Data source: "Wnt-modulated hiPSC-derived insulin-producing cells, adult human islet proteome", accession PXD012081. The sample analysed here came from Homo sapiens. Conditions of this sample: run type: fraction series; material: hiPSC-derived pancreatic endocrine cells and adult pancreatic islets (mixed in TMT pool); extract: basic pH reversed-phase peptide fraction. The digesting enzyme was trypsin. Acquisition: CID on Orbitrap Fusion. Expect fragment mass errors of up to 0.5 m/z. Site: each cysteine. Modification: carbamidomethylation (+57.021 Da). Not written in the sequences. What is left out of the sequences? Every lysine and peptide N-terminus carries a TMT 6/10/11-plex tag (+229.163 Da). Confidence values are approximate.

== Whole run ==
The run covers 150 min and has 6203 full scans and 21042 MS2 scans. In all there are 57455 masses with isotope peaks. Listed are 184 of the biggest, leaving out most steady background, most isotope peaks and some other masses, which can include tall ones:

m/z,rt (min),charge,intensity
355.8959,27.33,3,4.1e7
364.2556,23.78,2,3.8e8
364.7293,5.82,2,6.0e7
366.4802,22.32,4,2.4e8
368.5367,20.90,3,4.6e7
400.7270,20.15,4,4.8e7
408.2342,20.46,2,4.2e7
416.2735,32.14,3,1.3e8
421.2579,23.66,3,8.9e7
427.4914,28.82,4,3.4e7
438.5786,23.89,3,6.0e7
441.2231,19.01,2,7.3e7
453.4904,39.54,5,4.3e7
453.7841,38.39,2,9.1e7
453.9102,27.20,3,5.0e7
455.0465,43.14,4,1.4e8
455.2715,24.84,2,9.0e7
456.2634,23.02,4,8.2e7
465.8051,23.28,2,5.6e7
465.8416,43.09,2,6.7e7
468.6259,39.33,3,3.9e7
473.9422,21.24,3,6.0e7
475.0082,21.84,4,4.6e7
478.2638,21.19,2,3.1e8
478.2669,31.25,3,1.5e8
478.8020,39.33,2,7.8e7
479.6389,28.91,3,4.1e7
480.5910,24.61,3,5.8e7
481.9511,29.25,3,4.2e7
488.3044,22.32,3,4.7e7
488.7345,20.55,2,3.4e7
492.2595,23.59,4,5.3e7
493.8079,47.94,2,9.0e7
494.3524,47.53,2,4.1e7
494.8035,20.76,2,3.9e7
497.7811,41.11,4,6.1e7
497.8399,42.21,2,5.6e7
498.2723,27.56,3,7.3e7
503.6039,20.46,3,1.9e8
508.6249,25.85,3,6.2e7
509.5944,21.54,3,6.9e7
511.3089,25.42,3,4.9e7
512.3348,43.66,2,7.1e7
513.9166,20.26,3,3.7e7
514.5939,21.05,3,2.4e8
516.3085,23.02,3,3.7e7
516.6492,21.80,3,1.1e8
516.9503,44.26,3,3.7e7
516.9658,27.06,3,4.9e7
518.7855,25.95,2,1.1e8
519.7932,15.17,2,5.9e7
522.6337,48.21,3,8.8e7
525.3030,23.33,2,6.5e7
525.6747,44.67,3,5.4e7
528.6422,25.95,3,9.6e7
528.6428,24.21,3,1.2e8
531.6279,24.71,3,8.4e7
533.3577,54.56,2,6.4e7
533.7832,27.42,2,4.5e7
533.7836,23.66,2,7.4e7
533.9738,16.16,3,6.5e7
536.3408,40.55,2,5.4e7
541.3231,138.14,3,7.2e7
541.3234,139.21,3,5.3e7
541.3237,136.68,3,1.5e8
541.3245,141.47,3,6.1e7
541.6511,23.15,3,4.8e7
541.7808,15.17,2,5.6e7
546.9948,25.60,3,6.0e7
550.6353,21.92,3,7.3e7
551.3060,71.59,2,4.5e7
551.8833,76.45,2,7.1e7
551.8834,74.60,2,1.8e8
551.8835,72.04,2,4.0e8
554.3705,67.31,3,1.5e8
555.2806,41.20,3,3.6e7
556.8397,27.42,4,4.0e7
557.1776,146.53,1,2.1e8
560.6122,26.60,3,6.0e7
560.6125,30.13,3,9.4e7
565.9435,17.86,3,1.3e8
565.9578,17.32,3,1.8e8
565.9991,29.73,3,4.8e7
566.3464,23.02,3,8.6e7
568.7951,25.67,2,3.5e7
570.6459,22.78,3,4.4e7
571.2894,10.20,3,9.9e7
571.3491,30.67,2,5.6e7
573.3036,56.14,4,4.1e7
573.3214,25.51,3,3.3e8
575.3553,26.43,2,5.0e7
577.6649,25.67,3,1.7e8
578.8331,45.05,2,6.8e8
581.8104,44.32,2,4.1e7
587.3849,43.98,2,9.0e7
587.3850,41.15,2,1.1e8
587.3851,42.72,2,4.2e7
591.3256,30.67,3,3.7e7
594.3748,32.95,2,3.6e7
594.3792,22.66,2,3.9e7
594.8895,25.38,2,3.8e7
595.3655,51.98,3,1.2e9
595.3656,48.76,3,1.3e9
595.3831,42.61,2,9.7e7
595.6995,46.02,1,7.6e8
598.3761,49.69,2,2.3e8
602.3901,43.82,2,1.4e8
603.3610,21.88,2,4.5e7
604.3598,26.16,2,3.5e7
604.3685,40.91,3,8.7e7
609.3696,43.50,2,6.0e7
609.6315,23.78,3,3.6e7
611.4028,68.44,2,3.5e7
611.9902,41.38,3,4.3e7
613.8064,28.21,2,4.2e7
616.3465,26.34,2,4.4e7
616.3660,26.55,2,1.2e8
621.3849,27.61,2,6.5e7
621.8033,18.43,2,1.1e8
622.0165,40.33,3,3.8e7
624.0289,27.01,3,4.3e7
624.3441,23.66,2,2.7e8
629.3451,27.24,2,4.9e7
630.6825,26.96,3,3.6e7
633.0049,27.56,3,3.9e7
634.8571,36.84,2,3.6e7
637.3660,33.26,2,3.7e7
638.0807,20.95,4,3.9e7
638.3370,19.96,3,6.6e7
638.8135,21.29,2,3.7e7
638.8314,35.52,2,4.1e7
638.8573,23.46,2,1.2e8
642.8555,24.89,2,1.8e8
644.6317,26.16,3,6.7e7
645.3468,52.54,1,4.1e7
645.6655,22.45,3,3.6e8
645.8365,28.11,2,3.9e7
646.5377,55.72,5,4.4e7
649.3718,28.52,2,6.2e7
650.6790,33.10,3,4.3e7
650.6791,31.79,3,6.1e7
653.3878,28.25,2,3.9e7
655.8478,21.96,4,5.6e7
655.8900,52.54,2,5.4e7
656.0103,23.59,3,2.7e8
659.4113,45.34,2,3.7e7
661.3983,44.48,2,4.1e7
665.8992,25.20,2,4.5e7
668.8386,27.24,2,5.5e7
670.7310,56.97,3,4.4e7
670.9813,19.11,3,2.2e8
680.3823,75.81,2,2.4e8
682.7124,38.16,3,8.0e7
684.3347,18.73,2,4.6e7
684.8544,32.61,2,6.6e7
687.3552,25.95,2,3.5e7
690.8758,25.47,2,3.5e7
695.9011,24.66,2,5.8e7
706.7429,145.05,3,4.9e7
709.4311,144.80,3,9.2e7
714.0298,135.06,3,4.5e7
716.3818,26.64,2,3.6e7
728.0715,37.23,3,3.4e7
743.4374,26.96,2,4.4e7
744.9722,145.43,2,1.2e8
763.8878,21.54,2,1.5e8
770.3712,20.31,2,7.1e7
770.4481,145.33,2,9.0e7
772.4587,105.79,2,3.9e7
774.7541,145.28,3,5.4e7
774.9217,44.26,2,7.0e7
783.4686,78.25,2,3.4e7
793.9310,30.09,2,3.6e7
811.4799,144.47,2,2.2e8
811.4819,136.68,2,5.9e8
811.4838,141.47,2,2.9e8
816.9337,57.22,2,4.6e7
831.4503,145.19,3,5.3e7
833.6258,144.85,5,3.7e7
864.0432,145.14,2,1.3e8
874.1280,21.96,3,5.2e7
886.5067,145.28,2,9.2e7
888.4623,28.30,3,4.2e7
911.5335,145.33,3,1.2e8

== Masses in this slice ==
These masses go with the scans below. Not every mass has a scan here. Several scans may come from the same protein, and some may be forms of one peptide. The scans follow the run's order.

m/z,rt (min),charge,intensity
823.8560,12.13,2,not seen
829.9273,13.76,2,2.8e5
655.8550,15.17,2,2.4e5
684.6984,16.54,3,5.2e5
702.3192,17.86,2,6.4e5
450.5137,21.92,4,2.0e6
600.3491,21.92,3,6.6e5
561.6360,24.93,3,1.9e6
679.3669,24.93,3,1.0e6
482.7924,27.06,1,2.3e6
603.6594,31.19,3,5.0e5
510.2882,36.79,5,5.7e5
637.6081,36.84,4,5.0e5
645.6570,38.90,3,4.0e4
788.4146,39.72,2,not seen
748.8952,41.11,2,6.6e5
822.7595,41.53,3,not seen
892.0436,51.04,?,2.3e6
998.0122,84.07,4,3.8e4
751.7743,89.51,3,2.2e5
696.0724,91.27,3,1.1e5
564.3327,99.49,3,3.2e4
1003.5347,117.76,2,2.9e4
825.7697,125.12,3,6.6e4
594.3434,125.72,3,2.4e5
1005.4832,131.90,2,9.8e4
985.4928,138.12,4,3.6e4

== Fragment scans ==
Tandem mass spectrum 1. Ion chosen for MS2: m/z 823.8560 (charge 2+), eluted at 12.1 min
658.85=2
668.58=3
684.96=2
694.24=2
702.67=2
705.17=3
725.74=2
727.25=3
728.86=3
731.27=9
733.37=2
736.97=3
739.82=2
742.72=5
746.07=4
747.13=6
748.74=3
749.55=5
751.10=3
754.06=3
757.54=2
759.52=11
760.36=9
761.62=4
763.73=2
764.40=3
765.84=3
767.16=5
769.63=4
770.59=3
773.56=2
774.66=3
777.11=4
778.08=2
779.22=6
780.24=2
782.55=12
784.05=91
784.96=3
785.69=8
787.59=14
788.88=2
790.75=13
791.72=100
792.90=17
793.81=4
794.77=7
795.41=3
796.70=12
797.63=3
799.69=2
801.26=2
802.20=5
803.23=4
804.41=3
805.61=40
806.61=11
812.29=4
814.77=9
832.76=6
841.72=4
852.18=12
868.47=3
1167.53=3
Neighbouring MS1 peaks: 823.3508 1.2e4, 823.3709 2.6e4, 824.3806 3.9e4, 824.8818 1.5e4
What it could be:
1. TTSSM(ox)DPNDM(ox)MR | 25%
2. TTSSM(ox)DPNDMM(ox)R | 20%
3. TTSSMDPNDM(ox)M(ox)R | 15%
The peaks do not settle the modification site.
From: Serine/threonine-protein kinase MARK1 (MARK1, Q9P0L2), if the peptide is right
Labelled peaks, taking the likeliest candidate: 779.22 (y_6); 868.47 (b_6); 814.77 (p-H2O++); 780.24 (y_6 isotope)

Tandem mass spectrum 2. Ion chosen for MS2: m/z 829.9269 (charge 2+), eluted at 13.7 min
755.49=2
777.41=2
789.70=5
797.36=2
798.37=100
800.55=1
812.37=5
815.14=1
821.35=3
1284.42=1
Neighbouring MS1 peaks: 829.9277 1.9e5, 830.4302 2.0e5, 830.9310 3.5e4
What it could be:
1. QQYQTEM(ox)EK | 60%
From: Golgin subfamily A member 4 (GOLGA4, Q13439), if the peptide is right
Labelled peaks: 777.41 (b_4)

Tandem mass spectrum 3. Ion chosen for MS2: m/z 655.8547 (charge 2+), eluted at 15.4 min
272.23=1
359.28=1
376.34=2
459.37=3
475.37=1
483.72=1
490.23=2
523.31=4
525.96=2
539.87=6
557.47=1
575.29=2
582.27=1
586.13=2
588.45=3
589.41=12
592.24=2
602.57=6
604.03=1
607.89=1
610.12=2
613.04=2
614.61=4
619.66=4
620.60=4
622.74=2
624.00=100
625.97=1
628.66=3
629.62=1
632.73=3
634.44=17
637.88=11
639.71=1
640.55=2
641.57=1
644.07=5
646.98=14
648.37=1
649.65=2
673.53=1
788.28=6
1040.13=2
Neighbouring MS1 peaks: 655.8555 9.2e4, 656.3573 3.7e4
What it could be:
1. EAGVSDM(ox)K | 80%
2. EDLNSM(ox)K | 10%
The evidence is split between these peptides.
From: Podocalyxin (PODXL, O00592), if the peptide is right
Labelled peaks, taking the likeliest candidate: 523.31 (y_2); 637.88 (y_3); 586.13 (b_4); 788.28 (b_6); 459.37 (a_3); 646.98 (p-H2O++)

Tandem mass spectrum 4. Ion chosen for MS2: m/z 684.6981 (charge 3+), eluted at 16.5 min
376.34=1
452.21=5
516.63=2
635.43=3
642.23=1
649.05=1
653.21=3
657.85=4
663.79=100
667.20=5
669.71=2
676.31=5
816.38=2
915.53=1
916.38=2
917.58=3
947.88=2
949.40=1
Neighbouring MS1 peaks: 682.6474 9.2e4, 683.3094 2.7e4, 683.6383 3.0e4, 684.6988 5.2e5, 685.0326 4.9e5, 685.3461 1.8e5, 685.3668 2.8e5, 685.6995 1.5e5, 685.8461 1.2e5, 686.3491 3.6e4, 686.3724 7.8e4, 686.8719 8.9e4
What it could be:
1. QM(ox)TTQGEELREQK | 90%
From: Golgin subfamily A member 4 (GOLGA4, Q13439)
Labelled peaks: none

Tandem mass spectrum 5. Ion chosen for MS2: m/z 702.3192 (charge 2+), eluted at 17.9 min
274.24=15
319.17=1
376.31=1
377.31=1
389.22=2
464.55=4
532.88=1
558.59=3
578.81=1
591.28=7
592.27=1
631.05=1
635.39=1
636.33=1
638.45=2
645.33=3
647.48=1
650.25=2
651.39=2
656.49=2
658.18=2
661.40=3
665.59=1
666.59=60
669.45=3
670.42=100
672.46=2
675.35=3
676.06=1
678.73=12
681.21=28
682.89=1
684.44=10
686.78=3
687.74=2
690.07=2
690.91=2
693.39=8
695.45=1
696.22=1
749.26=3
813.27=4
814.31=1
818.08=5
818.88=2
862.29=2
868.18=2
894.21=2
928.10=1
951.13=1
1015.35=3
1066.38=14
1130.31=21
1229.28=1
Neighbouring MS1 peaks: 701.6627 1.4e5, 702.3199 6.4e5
What it could be:
1. SFSM(ox)DSDDVR | 90%
From: Ankyrin repeat- and BTB/POZ domain-containing protein 3 (ABTB3, A6QL63)
Labelled peaks: 274.24 (y_2); 389.22 (y_3); 591.28 (y_5); 813.27 (b_5); 1015.35 (b_7); 1130.31 (b_8); 681.21 (b_4-NH3); 670.42 (a_4); 693.39 (p-H2O++); 592.27 (y_5 isotope); 814.31 (b_5 isotope)

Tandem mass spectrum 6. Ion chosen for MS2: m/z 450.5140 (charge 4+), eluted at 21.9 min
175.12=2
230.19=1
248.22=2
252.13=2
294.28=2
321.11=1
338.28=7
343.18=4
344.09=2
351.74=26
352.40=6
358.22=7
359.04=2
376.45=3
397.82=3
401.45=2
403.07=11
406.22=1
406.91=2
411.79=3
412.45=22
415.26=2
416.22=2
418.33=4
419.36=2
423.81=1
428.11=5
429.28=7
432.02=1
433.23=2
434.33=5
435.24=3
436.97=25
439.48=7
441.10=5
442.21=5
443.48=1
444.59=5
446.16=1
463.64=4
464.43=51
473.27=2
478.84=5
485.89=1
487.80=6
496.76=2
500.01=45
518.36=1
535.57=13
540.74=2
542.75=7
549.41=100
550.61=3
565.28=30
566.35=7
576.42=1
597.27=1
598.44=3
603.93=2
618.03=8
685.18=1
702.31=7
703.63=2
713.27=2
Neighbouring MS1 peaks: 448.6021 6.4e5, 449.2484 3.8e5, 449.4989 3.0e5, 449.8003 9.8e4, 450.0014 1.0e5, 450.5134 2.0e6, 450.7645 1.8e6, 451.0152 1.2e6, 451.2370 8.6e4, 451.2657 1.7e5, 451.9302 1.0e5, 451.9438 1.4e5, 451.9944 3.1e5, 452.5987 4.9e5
What it could be:
1. KQPDAVHNIYR | 99%
From: Oxysterol-binding protein-related protein 1 (OSBPL1A, Q9BXW6)
Labelled peaks: 175.12 (y_1); 338.28 (y_2); 565.28 (y_4); 702.31 (y_5); 351.74 (y_5++); 436.97 (y_7++); 464.43 (b_4++); 500.01 (b_5++); 549.41 (b_6++); 618.03 (b_7++); 412.45 (b_7+++); 433.23 (y_3-H2O); 566.35 (y_4 isotope)

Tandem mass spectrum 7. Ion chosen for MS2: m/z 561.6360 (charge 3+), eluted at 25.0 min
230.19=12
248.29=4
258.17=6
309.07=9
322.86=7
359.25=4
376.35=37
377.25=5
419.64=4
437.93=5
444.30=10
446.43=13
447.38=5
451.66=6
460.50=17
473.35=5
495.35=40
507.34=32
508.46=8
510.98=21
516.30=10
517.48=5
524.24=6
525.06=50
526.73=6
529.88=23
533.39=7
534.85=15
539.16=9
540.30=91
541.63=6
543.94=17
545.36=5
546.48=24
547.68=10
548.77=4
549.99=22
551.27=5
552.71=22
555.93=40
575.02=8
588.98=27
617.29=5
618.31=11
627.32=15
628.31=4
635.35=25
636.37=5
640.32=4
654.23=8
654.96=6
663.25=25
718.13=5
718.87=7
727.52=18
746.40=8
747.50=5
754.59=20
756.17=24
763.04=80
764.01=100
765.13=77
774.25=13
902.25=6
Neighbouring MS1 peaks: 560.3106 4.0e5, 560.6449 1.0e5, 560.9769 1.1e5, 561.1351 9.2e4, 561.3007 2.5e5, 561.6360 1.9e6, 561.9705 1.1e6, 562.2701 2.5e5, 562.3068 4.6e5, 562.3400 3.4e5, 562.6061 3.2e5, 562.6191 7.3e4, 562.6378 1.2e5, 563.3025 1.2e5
What it could be:
1. EREFQEQMK | 99%
From: Golgin subfamily A member 4 (GOLGA4, Q13439)
Labelled peaks: 376.35 (y_1); 507.34 (y_2); 635.35 (y_3); 663.25 (y_8++); 258.17 (b_2++); 322.86 (b_3++); 460.50 (b_5++); 525.06 (b_6++); 588.98 (b_7++); 618.31 (y_3-NH3); 627.32 (b_3-NH3); 555.93 (p-H2O+++); 377.25 (y_1 isotope); 508.46 (y_2 isotope); 628.31 (b_3-NH3 isotope); 636.37 (y_3 isotope)

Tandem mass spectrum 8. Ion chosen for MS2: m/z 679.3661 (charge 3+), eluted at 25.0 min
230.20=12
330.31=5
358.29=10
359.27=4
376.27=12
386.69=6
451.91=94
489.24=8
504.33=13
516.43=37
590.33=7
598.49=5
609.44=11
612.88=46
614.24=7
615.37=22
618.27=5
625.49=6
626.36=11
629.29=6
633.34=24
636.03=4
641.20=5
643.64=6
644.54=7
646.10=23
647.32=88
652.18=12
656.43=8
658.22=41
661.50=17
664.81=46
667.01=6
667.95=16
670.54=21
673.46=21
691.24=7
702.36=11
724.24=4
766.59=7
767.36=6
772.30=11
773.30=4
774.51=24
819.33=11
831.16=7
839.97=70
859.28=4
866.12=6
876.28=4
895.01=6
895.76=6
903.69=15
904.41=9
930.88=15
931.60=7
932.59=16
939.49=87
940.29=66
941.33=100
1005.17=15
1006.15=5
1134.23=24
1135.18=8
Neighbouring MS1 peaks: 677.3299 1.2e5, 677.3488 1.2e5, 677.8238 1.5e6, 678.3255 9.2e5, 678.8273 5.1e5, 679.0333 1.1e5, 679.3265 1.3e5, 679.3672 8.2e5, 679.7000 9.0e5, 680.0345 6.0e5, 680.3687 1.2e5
What it could be:
1. QMTTQGEELREQK | 99%
From: Golgin subfamily A member 4 (GOLGA4, Q13439)
Labelled peaks: 376.27 (y_1); 504.33 (y_2); 633.34 (y_3); 451.91 (y_5++); 516.43 (y_6++); 609.44 (y_8++); 774.51 (y_11++); 839.97 (y_12++); 489.24 (b_2); 590.33 (b_3); 691.24 (b_4); 819.33 (b_5); 876.28 (b_6); 1005.17 (b_7); 1134.23 (b_8); 702.36 (b_10++); 772.30 (y_4-NH3); 859.28 (b_6-NH3); 358.29 (b_1 or y_1-H2O); 615.37 (b_9-H2O++ or y_3-H2O); 773.30 (y_4-NH3 isotope); 1006.15 (b_7 isotope); 1135.18 (b_8 isotope)

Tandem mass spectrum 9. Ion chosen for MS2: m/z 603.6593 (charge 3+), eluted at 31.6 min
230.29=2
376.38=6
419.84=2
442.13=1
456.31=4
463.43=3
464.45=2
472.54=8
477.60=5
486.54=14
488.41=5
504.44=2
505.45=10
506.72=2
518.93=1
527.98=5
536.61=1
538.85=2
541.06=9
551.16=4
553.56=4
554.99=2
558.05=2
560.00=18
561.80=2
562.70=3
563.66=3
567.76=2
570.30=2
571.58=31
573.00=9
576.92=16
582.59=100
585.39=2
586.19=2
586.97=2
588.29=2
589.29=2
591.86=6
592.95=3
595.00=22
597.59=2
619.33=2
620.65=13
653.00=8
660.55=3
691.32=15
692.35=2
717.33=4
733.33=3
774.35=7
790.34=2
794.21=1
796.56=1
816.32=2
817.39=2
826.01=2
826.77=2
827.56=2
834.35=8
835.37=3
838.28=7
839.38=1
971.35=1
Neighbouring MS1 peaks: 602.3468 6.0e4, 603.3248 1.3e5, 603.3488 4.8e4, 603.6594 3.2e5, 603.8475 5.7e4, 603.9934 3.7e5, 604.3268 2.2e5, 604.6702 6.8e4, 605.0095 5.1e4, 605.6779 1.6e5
What it could be:
1. LIYNTHM(ox)ADEK | 99%
From: Cytoskeleton-associated protein 5 (CKAP5, Q14008)
Labelled peaks: 376.38 (y_1); 505.45 (y_2); 691.32 (y_4); 838.28 (y_5); 456.31 (b_2); 733.33 (b_4); 834.35 (b_5); 486.54 (b_6++); 560.00 (b_7++); 653.00 (b_9++); 717.33 (b_10++); 692.35 (y_4 isotope); 835.37 (b_5 isotope); 839.38 (y_5 isotope)

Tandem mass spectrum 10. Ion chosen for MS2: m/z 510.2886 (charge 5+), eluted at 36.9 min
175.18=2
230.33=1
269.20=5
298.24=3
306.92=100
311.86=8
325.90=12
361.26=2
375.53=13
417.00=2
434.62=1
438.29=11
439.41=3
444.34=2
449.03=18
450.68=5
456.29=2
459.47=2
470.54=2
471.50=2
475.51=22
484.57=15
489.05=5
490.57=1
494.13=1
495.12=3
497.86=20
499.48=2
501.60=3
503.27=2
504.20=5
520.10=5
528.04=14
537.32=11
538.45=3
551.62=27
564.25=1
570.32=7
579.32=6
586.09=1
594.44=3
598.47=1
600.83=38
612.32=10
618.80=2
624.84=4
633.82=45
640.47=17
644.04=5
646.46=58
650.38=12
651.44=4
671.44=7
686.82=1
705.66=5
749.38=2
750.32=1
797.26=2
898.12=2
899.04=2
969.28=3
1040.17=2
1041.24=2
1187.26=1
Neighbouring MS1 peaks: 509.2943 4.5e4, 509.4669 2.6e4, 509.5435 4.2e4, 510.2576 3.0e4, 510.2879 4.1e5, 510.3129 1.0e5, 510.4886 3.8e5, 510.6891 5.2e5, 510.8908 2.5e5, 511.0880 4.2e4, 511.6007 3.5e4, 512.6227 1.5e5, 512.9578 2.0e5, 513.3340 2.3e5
What it could be:
1. AHVIVM(ox)AATNRPNSIDPALRR | 99%
From: Transitional endoplasmic reticulum ATPase (VCP, P55072)
Labelled peaks: 612.32 (y_5); 306.92 (y_5++); 528.04 (y_14+++); 551.62 (y_15+++); 633.82 (y_17+++); 438.29 (b_2); 537.32 (b_3); 269.20 (b_3++); 650.38 (b_4); 325.90 (b_4++); 749.38 (b_5); 375.53 (b_5++); 449.03 (b_6++); 484.57 (b_7++); 646.46 (b_16+++); 475.51 (b_7-H2O++); 439.41 (b_2 isotope); 538.45 (b_3 isotope); 651.44 (b_4 isotope); 750.32 (b_5 isotope)

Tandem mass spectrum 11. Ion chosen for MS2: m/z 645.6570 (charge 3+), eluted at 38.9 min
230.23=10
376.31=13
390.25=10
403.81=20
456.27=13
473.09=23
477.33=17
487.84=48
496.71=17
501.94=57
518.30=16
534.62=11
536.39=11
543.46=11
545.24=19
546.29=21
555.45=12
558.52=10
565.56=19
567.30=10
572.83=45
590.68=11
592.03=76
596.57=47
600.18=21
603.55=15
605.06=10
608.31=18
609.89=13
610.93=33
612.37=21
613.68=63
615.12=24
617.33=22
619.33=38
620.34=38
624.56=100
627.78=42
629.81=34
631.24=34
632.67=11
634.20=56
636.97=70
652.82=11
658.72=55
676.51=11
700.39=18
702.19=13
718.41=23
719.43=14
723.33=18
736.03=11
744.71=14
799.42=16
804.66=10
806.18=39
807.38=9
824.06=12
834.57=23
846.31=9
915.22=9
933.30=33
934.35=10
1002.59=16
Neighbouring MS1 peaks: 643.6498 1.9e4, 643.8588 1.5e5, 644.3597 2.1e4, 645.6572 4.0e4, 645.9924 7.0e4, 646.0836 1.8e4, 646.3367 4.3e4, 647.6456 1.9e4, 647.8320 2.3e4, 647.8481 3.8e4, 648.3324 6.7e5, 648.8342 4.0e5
What it could be:
1. WENM(ox)PVSQSLQTNR | 99%
From: Vacuolar protein-sorting-associated protein 36 (VPS36, Q86VN1)
Labelled peaks: 390.25 (y_3); 518.30 (y_4); 631.24 (y_5); 718.41 (y_6); 846.31 (y_7); 933.30 (y_8); 565.56 (y_10++); 806.18 (b_4); 652.82 (b_9++); 824.06 (b_12++); 545.24 (b_2 or b_7++); 700.39 (b_10-H2O++ or y_6-H2O); 719.43 (y_6 isotope); 934.35 (y_8 isotope)

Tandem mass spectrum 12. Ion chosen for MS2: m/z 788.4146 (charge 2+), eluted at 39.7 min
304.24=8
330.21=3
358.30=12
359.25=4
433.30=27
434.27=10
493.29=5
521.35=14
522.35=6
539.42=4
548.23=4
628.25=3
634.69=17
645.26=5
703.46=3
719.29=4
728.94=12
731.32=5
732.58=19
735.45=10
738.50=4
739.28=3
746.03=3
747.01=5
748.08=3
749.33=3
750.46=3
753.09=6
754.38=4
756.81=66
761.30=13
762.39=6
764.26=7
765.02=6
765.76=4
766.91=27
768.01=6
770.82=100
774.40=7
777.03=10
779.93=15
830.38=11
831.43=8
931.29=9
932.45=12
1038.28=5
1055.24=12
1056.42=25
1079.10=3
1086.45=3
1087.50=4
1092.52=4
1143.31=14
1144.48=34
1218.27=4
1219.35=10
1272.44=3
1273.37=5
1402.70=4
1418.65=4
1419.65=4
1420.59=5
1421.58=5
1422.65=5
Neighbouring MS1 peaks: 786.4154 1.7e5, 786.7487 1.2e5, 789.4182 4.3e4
What it could be:
1. QYPLVTPN(deam)EER | 99%
From: Coatomer subunit beta' (COPB2, P35606)
Labelled peaks: 304.24 (y_2); 433.30 (y_3); 548.23 (y_4); 645.26 (y_5); 1055.24 (y_9); 358.30 (b_1); 521.35 (b_2); 731.32 (b_4); 830.38 (b_5); 931.29 (b_6); 1272.44 (b_9); 628.25 (y_5-NH3); 330.21 (a_1); 493.29 (a_2); 703.46 (a_4); 359.25 (b_1 isotope); 434.27 (y_3 isotope); 522.35 (b_2 isotope)

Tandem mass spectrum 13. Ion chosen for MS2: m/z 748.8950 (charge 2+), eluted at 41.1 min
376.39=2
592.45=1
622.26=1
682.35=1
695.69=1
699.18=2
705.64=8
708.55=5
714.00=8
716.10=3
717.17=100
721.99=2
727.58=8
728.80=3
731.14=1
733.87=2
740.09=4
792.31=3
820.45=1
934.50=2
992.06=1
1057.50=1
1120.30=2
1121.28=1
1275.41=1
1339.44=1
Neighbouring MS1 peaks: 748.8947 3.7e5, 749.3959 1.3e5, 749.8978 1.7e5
What it could be:
1. M(ox)WNDLSEK | 90%
From: Nucleolar transcription factor 1 (UBTF, P17480)
Labelled peaks: 705.64 (y_4); 792.31 (b_4); 740.09 (p-H2O++)

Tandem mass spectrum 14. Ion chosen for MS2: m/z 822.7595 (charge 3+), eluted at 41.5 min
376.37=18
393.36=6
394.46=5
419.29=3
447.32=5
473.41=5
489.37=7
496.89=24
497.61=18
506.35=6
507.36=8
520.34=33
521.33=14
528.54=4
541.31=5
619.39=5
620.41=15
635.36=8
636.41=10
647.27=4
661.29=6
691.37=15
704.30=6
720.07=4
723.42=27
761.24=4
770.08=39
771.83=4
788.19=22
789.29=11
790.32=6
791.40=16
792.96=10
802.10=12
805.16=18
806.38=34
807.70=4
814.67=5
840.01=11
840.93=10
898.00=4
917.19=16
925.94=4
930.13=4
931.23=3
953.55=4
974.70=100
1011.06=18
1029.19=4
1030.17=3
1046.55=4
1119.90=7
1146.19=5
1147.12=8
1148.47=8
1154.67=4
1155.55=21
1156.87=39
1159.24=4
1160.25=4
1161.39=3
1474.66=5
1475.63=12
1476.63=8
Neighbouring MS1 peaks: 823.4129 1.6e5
What it could be:
1. GCPEDAAVCAVDKN(deam)GSK | 95%
From: Cation-independent mannose-6-phosphate receptor (IGF2R, P11717)
Labelled peaks: 376.37 (y_1); 520.34 (y_3); 635.36 (y_4); 496.89 (y_5++); 840.01 (y_12++); 447.32 (b_2); 788.19 (b_5); 1474.66 (b_12); 506.35 (b_8-H2O++); 419.29 (a_2); 521.33 (y_3 isotope); 789.29 (b_5 isotope)

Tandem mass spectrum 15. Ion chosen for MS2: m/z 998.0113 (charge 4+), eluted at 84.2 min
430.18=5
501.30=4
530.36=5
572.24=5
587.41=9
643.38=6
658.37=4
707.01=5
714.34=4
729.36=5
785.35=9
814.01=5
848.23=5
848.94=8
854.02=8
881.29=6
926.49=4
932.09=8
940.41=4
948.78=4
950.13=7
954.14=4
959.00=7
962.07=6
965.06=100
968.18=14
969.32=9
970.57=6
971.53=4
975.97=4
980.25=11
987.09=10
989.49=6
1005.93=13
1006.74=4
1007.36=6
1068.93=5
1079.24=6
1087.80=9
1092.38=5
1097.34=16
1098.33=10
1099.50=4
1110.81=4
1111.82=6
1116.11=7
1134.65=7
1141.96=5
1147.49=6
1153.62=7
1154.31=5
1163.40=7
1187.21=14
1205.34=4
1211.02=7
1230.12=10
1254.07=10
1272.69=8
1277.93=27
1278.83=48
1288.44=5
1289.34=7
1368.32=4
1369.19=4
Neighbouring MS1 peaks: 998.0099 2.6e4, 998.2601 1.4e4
What it could be:
1. AEAAAAAMATPARPGEAEDAAERPLQDEPAAAAGPGK selected as M+1 | 85%
From: Zinc finger CCHC domain-containing protein 3 (ZCCHC3, Q9NUD5)
Labelled peaks: 587.41 (y_4); 658.37 (y_5); 729.36 (y_6); 968.18 (y_9); 1097.34 (y_10); 989.49 (y_18++); 1288.44 (y_24++); 1230.12 (y_36+++); 430.18 (b_2); 572.24 (b_4); 714.34 (b_6); 785.35 (b_7); 987.09 (b_9); 1005.93 (b_19++); 980.25 (y_18-H2O++); 1098.33 (y_10 isotope)

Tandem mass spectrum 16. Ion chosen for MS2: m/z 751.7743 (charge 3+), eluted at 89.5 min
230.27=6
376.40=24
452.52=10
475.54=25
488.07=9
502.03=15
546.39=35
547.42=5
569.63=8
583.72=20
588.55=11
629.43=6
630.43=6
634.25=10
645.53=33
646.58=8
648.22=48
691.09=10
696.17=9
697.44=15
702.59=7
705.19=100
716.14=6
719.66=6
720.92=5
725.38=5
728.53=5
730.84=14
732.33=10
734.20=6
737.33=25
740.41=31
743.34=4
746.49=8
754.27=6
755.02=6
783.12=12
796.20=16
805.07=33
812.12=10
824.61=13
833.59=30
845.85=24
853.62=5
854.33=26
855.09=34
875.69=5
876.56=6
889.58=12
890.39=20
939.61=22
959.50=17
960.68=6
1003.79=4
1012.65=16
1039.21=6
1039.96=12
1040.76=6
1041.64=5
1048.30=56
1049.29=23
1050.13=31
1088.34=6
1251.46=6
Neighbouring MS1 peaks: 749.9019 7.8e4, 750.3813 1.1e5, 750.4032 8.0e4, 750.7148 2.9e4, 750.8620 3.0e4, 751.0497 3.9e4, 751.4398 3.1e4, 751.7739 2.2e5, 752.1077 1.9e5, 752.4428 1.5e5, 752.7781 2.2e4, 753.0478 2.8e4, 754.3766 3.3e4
What it could be:
1. SNDKVYENVTGLVK | 99%
From: Focal adhesion kinase 1 (PTK2, Q05397)
Labelled peaks: 376.40 (y_1); 475.54 (y_2); 588.55 (y_3); 645.53 (y_4); 746.49 (y_5); 546.39 (b_3); 452.52 (b_4++); 502.03 (b_5++); 583.72 (b_6++); 648.22 (b_7++); 705.19 (b_8++); 805.07 (b_10++); 833.59 (b_11++); 890.39 (b_12++); 939.61 (b_13++); 728.53 (y_5-H2O); 696.17 (b_8-H2O++); 796.20 (b_10-H2O++); 824.61 (b_11-H2O++); 875.69 (a_4); 845.85 (y_6 or y_11-H2O++); 547.42 (b_3 isotope); 646.58 (y_4 isotope)

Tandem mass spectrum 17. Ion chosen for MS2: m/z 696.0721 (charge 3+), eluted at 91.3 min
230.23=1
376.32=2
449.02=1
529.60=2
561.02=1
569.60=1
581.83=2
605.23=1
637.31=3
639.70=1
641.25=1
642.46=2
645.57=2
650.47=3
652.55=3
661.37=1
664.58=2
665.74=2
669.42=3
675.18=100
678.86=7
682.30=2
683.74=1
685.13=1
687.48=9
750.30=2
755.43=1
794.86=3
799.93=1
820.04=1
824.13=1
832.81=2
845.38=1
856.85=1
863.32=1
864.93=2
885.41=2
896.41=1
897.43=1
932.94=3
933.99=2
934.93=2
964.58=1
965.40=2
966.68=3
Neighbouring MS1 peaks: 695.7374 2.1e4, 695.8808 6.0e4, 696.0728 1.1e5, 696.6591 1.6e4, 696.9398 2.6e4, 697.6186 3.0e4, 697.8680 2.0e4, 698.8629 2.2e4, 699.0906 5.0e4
What it could be:
1. EAM(ox)MGLAQIYKK | 45%
2. EAM(ox)MGLAQLYKK | 30%
3. EAMM(ox)GLAQLYKK | 15%
From: Sister chromatid cohesion protein PDS5 homolog B (PDS5B, Q9NTI5) (or a close relative)
Labelled peaks, taking the likeliest candidate: 376.32 (y_1); 652.55 (y_7-H2O++)

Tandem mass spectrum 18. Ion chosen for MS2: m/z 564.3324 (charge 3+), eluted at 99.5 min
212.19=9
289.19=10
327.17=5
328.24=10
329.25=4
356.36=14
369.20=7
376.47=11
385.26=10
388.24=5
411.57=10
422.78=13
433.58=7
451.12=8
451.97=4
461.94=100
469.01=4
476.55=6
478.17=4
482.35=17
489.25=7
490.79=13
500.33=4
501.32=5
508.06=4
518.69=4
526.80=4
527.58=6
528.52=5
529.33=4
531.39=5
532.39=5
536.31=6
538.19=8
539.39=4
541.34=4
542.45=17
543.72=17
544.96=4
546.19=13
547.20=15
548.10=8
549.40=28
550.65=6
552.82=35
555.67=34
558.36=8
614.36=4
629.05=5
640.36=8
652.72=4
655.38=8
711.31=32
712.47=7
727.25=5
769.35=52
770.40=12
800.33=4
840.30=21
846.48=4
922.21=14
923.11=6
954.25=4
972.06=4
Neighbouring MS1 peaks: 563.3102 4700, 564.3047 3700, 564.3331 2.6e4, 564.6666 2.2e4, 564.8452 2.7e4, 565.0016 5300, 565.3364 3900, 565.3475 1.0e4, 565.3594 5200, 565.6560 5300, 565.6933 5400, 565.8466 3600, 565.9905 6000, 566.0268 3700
What it could be:
1. TPNLNPNPLINVR | 99%
From: Membralin (TMEM259, Q4ZIN3)
Labelled peaks: 388.24 (y_3); 501.32 (y_4); 614.36 (y_5); 711.31 (y_6); 356.36 (y_6++); 461.94 (y_8++); 518.69 (y_9++); 542.45 (b_3); 655.38 (b_4); 328.24 (b_4++); 769.35 (b_5); 385.26 (b_5++); 490.79 (b_7++); 712.47 (y_6 isotope); 770.40 (b_5 isotope)

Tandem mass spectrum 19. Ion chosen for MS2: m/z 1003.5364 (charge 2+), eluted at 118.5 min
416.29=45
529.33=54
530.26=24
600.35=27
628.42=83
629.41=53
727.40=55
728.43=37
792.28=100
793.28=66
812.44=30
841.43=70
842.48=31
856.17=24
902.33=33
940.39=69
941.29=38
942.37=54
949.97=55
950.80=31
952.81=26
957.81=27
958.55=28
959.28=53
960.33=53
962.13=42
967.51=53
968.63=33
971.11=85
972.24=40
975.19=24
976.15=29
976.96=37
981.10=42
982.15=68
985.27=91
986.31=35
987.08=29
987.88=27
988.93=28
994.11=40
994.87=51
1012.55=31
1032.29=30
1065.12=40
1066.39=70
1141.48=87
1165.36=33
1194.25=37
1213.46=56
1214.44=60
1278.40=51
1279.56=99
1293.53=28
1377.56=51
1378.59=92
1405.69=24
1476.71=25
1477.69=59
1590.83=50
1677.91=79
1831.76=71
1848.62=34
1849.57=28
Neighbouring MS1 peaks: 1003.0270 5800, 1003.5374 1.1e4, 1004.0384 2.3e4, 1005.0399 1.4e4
What it could be:
1. VSLVVN(deam)VASDCQLTDR | 60%
2. VSLVVNVASDCQ(deam)LTDR | 15%
3. VSLVVNVASDCQLTDR selected as M+1 | 10%
Deamidation and a 13C precursor both add about 1 Da.
From: Probable glutathione peroxidase 8 (GPX8, Q8TED1)
Labelled peaks, taking the likeliest candidate: 792.28 (y_6); 1279.56 (y_11); 1378.59 (y_12); 1477.69 (y_13); 1590.83 (y_14); 1677.91 (y_15); 416.29 (b_2); 529.33 (b_3); 628.42 (b_4); 727.40 (b_5); 1012.55 (b_8); 1831.76 (b_15); 600.35 (a_4); 994.87 (p-H2O++); 530.26 (b_3 isotope); 793.28 (y_6 isotope)

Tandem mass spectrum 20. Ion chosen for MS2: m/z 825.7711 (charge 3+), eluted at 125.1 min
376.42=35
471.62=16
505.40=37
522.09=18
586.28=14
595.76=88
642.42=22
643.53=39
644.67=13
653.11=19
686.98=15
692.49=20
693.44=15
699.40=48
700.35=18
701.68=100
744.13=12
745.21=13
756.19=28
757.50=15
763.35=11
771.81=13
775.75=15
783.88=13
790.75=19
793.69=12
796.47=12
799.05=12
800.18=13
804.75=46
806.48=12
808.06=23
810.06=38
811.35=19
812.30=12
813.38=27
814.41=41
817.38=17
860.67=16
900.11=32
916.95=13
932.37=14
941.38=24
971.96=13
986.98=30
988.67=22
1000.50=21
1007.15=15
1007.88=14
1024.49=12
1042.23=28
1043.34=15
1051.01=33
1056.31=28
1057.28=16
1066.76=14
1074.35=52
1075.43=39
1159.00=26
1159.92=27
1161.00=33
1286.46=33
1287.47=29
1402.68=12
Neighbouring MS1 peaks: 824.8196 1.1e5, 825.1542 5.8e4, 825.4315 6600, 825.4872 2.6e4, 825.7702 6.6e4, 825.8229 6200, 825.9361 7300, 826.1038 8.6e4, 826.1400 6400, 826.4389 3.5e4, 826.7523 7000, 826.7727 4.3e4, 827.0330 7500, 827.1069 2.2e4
What it could be:
1. VWQLGSSSPN(deam)FTLEGHEK | 90%
From: Coatomer subunit beta' (COPB2, P35606)
Labelled peaks: 376.42 (y_1); 505.40 (y_2); 642.42 (y_3); 699.40 (y_4); 941.38 (y_6); 653.11 (y_9++); 701.68 (y_10++); 745.21 (y_11++); 860.67 (y_14++); 916.95 (y_15++); 756.19 (b_4); 813.38 (b_5); 586.28 (b_9++); 1286.46 (b_10); 1051.01 (b_17++); 811.35 (y_5-NH3); 1024.49 (y_7-H2O); 643.53 (b_10++ or b_3); 1074.35 (b_8 or y_17++); 700.35 (y_4 isotope); 812.30 (y_5-NH3 isotope); 1287.47 (b_10 isotope)

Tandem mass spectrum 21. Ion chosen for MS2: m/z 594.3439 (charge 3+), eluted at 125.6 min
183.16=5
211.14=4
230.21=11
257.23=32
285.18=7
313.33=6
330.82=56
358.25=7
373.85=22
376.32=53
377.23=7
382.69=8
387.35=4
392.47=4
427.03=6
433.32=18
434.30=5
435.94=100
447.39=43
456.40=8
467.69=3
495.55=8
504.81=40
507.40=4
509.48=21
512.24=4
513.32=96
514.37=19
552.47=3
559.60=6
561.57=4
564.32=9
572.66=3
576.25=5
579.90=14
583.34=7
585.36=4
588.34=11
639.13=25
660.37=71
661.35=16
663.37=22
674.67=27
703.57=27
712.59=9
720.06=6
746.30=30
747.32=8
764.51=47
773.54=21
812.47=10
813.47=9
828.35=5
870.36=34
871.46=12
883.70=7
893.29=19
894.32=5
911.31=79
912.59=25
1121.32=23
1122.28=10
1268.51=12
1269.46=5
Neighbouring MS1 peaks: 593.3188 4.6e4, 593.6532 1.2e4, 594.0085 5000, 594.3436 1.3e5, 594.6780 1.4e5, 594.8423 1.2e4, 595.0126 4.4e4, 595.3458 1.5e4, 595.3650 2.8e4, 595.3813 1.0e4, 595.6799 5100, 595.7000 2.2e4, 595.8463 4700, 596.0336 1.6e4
What it could be:
1. NYGVTFPIFHK | 99%
From: Probable glutathione peroxidase 8 (GPX8, Q8TED1)
Labelled peaks: 376.32 (y_1); 513.32 (y_2); 257.23 (y_2++); 660.37 (y_3); 330.82 (y_3++); 773.54 (y_4); 387.35 (y_4++); 870.36 (y_5); 435.94 (y_5++); 509.48 (y_6++); 507.40 (b_2); 564.32 (b_3); 663.37 (b_4); 764.51 (b_5); 382.69 (b_5++); 911.31 (b_6); 456.40 (b_6++); 504.81 (b_7++); 561.57 (b_8++); 1268.51 (b_9); 703.57 (b_10++); 358.25 (y_1-H2O); 447.39 (b_6-H2O++); 552.47 (b_8-H2O++); 373.85 (b_5-H2O++ or y_7+++); 588.34 (p-H2O+++); 377.23 (y_1 isotope); 514.37 (y_2 isotope); 661.35 (y_3 isotope); 871.46 (y_5 isotope); 1269.46 (b_9 isotope)

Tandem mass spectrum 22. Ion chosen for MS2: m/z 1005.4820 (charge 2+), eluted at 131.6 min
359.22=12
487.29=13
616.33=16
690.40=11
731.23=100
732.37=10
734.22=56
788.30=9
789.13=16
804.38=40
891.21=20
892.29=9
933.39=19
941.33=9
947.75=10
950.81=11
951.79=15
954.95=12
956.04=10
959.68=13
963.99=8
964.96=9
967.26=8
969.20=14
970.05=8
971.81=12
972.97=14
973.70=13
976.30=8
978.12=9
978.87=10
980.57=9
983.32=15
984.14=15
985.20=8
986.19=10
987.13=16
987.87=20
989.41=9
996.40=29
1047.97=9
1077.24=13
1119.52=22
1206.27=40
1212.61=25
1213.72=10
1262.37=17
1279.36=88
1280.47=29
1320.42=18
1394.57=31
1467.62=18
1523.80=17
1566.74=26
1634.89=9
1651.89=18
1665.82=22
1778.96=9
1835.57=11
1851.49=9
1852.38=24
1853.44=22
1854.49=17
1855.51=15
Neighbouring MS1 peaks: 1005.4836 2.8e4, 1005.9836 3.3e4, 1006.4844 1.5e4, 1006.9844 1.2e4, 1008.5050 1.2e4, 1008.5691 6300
What it could be:
1. EQEDCWENFVVLGR | 99%
From: Zinc finger CCHC domain-containing protein 3 (ZCCHC3, Q9NUD5)
Labelled peaks: 690.40 (y_6); 804.38 (y_7); 933.39 (y_8); 1119.52 (y_9); 1279.36 (y_10); 1394.57 (y_11); 1523.80 (y_12); 1651.89 (y_13); 359.22 (b_1); 487.29 (b_2); 616.33 (b_3); 731.23 (b_4); 891.21 (b_5); 1077.24 (b_6); 1206.27 (b_7); 1320.42 (b_8); 1467.62 (b_9); 1566.74 (b_10); 1665.82 (b_11); 996.40 (p-H2O++); 732.37 (b_4 isotope); 892.29 (b_5 isotope); 1280.47 (y_10 isotope)

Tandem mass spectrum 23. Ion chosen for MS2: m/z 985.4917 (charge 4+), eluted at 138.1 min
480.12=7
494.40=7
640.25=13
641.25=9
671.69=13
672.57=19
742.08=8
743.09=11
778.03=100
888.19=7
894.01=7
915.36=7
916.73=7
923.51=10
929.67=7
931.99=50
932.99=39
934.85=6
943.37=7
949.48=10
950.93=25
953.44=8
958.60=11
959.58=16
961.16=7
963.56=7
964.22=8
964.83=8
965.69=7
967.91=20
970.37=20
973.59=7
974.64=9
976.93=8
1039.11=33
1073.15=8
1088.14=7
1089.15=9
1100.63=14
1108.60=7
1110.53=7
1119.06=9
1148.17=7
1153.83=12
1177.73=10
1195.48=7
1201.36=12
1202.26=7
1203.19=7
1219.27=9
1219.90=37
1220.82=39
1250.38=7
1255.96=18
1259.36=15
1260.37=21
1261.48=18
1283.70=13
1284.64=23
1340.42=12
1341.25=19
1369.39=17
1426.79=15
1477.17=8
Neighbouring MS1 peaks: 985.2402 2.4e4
What it could be:
1. TTELTALLNRPN(deam)PPDVNCSDQLGNTPLHCAAYR | 55%
2. TTELTALLN(deam)RPNPPDVNCSDQLGNTPLHCAAYR | 35%
The peaks do not settle the modification site.
From: Oxysterol-binding protein-related protein 1 (OSBPL1A, Q9BXW6)
Labelled peaks, taking the likeliest candidate: 480.12 (y_4); 640.25 (y_5); 494.40 (y_8++); 1259.36 (y_11); 931.99 (y_16++); 959.58 (b_7); 778.03 (b_12++); 1039.11 (b_17++); 1119.06 (b_18++); 1219.90 (b_20++); 1369.39 (b_23++); 1477.17 (b_25++); 1100.63 (b_28+++); 1177.73 (b_30+++); 1201.36 (b_31+++); 1255.96 (b_32+++); 970.37 (y_8-NH3); 1153.83 (b_19-H2O++ or b_29+++)

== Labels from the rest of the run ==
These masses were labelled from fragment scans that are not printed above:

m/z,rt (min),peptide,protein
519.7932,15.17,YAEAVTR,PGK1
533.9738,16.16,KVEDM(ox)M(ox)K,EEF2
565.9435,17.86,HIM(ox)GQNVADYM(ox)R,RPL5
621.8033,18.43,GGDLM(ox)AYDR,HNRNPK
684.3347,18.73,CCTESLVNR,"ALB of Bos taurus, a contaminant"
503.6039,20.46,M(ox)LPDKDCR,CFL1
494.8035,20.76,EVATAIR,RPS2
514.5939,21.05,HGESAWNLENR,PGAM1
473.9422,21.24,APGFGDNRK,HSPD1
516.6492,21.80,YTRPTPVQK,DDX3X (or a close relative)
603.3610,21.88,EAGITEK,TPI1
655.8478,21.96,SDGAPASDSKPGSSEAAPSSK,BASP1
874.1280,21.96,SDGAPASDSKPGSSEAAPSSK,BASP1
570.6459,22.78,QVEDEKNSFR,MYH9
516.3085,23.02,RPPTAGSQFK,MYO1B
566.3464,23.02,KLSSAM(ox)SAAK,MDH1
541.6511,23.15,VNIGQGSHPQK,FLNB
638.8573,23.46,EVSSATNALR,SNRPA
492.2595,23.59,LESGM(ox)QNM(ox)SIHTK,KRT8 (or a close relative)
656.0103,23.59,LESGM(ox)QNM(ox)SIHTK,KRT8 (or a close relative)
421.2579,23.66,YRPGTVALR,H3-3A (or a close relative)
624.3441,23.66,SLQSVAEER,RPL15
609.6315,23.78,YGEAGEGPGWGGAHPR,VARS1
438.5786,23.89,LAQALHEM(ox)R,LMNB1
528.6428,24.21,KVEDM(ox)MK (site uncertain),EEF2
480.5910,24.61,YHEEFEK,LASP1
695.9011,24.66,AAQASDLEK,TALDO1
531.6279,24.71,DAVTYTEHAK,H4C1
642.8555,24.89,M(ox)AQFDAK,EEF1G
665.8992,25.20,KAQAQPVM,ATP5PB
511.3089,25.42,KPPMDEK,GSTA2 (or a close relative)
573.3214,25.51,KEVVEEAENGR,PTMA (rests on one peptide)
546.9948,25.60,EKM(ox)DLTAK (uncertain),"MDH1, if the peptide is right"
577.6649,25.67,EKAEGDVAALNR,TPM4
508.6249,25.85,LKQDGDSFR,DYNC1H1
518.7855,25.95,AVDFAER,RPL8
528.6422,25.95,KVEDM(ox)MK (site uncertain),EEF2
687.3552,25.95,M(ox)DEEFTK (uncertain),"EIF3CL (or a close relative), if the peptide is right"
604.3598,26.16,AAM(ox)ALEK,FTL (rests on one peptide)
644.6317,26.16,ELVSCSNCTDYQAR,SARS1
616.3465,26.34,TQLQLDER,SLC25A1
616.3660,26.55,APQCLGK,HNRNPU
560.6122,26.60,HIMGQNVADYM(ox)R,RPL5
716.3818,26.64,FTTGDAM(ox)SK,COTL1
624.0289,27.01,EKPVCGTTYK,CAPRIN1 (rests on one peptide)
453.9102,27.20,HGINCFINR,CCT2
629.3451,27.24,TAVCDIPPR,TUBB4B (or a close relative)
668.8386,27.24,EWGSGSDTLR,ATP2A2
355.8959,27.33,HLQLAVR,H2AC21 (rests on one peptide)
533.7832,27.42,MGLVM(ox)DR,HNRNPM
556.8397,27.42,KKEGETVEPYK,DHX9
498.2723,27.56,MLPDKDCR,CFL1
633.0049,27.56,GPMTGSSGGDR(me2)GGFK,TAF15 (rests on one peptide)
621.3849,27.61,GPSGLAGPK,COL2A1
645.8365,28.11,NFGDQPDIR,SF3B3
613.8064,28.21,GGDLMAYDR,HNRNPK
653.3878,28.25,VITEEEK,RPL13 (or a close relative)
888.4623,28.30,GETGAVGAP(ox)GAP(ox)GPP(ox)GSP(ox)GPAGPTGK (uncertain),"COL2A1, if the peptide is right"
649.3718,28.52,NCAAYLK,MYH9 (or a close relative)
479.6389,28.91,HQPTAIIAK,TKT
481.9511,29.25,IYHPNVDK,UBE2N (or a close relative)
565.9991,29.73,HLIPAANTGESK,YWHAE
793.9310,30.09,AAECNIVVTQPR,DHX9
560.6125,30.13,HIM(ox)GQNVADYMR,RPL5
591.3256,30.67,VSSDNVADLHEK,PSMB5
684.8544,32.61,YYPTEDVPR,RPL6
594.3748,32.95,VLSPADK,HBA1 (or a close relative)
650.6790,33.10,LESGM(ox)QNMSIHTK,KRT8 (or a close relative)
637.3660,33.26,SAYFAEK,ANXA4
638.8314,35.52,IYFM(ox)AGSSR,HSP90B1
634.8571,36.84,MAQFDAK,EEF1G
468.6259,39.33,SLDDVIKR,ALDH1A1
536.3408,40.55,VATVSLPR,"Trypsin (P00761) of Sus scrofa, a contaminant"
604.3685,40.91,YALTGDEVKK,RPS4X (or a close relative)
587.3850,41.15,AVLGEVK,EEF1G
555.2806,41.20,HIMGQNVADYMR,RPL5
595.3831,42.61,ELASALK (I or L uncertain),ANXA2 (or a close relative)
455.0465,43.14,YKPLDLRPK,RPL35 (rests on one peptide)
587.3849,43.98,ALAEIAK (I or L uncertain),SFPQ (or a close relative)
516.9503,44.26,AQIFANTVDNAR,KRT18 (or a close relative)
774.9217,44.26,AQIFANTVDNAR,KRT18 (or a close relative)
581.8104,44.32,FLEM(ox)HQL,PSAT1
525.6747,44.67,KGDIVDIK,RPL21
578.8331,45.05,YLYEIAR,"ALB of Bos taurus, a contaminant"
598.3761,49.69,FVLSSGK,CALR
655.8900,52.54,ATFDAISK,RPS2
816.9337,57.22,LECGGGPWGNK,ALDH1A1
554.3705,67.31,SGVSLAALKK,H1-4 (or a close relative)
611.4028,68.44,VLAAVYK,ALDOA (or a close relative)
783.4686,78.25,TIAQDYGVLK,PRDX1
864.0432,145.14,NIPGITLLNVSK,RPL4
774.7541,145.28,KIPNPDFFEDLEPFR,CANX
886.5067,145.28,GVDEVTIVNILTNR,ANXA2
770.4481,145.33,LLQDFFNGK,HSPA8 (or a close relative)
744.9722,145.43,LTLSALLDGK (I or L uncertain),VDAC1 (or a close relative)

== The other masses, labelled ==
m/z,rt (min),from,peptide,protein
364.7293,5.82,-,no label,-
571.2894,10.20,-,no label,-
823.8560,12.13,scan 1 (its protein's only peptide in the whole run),TTSSM(ox)DPNDM(ox)MR (only a guess),"MARK1, if the peptide is right (rests on one peptide)"
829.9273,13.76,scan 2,QQYQTEM(ox)EK (uncertain),"GOLGA4, if the peptide is right"
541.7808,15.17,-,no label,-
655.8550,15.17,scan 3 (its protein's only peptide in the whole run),EAGVSDM(ox)K (uncertain),"PODXL, if the peptide is right (rests on one peptide)"
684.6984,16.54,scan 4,QM(ox)TTQGEELREQK,GOLGA4
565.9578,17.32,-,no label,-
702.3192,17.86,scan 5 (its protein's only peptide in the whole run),SFSM(ox)DSDDVR,ABTB3 (rests on one peptide)
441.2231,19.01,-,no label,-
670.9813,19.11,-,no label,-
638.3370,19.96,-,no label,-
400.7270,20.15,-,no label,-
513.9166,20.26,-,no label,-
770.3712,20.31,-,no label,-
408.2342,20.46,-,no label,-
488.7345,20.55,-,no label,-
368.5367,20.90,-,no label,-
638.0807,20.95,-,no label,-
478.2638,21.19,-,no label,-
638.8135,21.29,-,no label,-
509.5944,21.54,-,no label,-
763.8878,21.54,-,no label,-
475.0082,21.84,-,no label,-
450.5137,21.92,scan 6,KQPDAVHNIYR,OSBPL1A
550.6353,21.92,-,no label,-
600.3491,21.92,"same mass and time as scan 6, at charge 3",KQPDAVHNIYR,OSBPL1A
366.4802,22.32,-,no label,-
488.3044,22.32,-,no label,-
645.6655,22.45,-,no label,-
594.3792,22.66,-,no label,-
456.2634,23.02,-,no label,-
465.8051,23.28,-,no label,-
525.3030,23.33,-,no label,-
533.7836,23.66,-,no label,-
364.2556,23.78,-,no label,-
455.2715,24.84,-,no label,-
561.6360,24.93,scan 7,EREFQEQMK,GOLGA4
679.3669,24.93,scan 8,QMTTQGEELREQK,GOLGA4
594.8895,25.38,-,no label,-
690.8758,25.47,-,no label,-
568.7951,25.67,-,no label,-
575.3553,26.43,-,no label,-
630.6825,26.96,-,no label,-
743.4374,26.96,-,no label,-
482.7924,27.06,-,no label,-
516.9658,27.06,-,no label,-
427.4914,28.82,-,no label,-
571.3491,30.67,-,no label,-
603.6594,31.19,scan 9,LIYNTHM(ox)ADEK,CKAP5
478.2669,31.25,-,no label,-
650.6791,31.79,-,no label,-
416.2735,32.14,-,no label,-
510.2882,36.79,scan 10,AHVIVM(ox)AATNRPNSIDPALRR,VCP
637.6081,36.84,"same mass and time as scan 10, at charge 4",AHVIVM(ox)AATNRPNSIDPALRR,VCP
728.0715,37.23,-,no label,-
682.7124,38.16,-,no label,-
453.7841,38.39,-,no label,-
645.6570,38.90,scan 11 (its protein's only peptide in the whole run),WENM(ox)PVSQSLQTNR,VPS36 (rests on one peptide)
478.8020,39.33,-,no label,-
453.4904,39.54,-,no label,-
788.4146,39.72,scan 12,QYPLVTPN(deam)EER,COPB2
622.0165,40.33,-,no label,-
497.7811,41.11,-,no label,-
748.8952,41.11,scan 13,M(ox)WNDLSEK,UBTF
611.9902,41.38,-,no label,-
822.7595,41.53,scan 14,GCPEDAAVCAVDKN(deam)GSK,IGF2R
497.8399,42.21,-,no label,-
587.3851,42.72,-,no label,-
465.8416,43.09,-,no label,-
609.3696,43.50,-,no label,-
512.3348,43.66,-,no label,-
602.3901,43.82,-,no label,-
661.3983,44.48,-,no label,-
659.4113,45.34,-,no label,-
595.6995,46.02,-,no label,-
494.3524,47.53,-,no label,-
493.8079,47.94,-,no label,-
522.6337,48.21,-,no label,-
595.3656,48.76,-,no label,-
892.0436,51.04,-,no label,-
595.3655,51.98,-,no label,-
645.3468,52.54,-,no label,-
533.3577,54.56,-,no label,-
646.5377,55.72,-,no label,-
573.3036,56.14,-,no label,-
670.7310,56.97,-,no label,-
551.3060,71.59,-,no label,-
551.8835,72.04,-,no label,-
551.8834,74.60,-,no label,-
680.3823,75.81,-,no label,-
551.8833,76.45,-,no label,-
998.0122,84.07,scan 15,AEAAAAAMATPARPGEAEDAAERPLQDEPAAAAGPGK selected as M+1,ZCCHC3
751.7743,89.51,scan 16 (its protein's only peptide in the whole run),SNDKVYENVTGLVK,PTK2 (rests on one peptide)
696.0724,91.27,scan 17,EAM(ox)MGLAQIYKK (site uncertain),PDS5B (or a close relative)
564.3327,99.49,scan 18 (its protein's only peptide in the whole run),TPNLNPNPLINVR,TMEM259 (rests on one peptide)
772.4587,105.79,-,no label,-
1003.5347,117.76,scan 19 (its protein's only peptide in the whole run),VSLVVN(deam)VASDCQLTDR (uncertain),GPX8 (rests on one peptide)
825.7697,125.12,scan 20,VWQLGSSSPN(deam)FTLEGHEK,COPB2
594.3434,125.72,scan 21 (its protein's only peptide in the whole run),NYGVTFPIFHK,GPX8 (rests on one peptide)
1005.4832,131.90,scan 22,EQEDCWENFVVLGR,ZCCHC3
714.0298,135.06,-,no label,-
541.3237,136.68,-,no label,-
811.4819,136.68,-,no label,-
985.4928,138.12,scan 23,TTELTALLNRPN(deam)PPDVNCSDQLGNTPLHCAAYR (site uncertain),OSBPL1A
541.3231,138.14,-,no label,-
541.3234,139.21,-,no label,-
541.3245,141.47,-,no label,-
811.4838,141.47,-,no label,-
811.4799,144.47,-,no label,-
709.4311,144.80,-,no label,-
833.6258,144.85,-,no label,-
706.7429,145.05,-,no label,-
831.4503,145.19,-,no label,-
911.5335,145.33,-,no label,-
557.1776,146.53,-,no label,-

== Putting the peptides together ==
- Scans 4, 7 and 8: 2 peptides of Golgin subfamily A member 4 (GOLGA4, Q13439). These scans cover residues 393-405 and 504-512 of its 2230 residues. Scan 2 may belong here too.
- Scans 6 and 23: 2 peptides of Oxysterol-binding protein-related protein 1 (OSBPL1A, Q9BXW6). These scans cover residues 154-186 and 268-278 of its 950 residues.
- Scans 12 and 20: 2 peptides of Coatomer subunit beta' (COPB2, P35606). These scans cover residues 169-186 and 823-833 of its 906 residues.
- Scans 15 and 22: 2 peptides of Zinc finger CCHC domain-containing protein 3 (ZCCHC3, Q9NUD5). These scans cover residues 126-162 and 234-247 of its 403 residues.
- Scans 19 and 21: 2 peptides of Probable glutathione peroxidase 8 (GPX8, Q8TED1). These scans cover residues 69-84 and 129-139 of its 209 residues.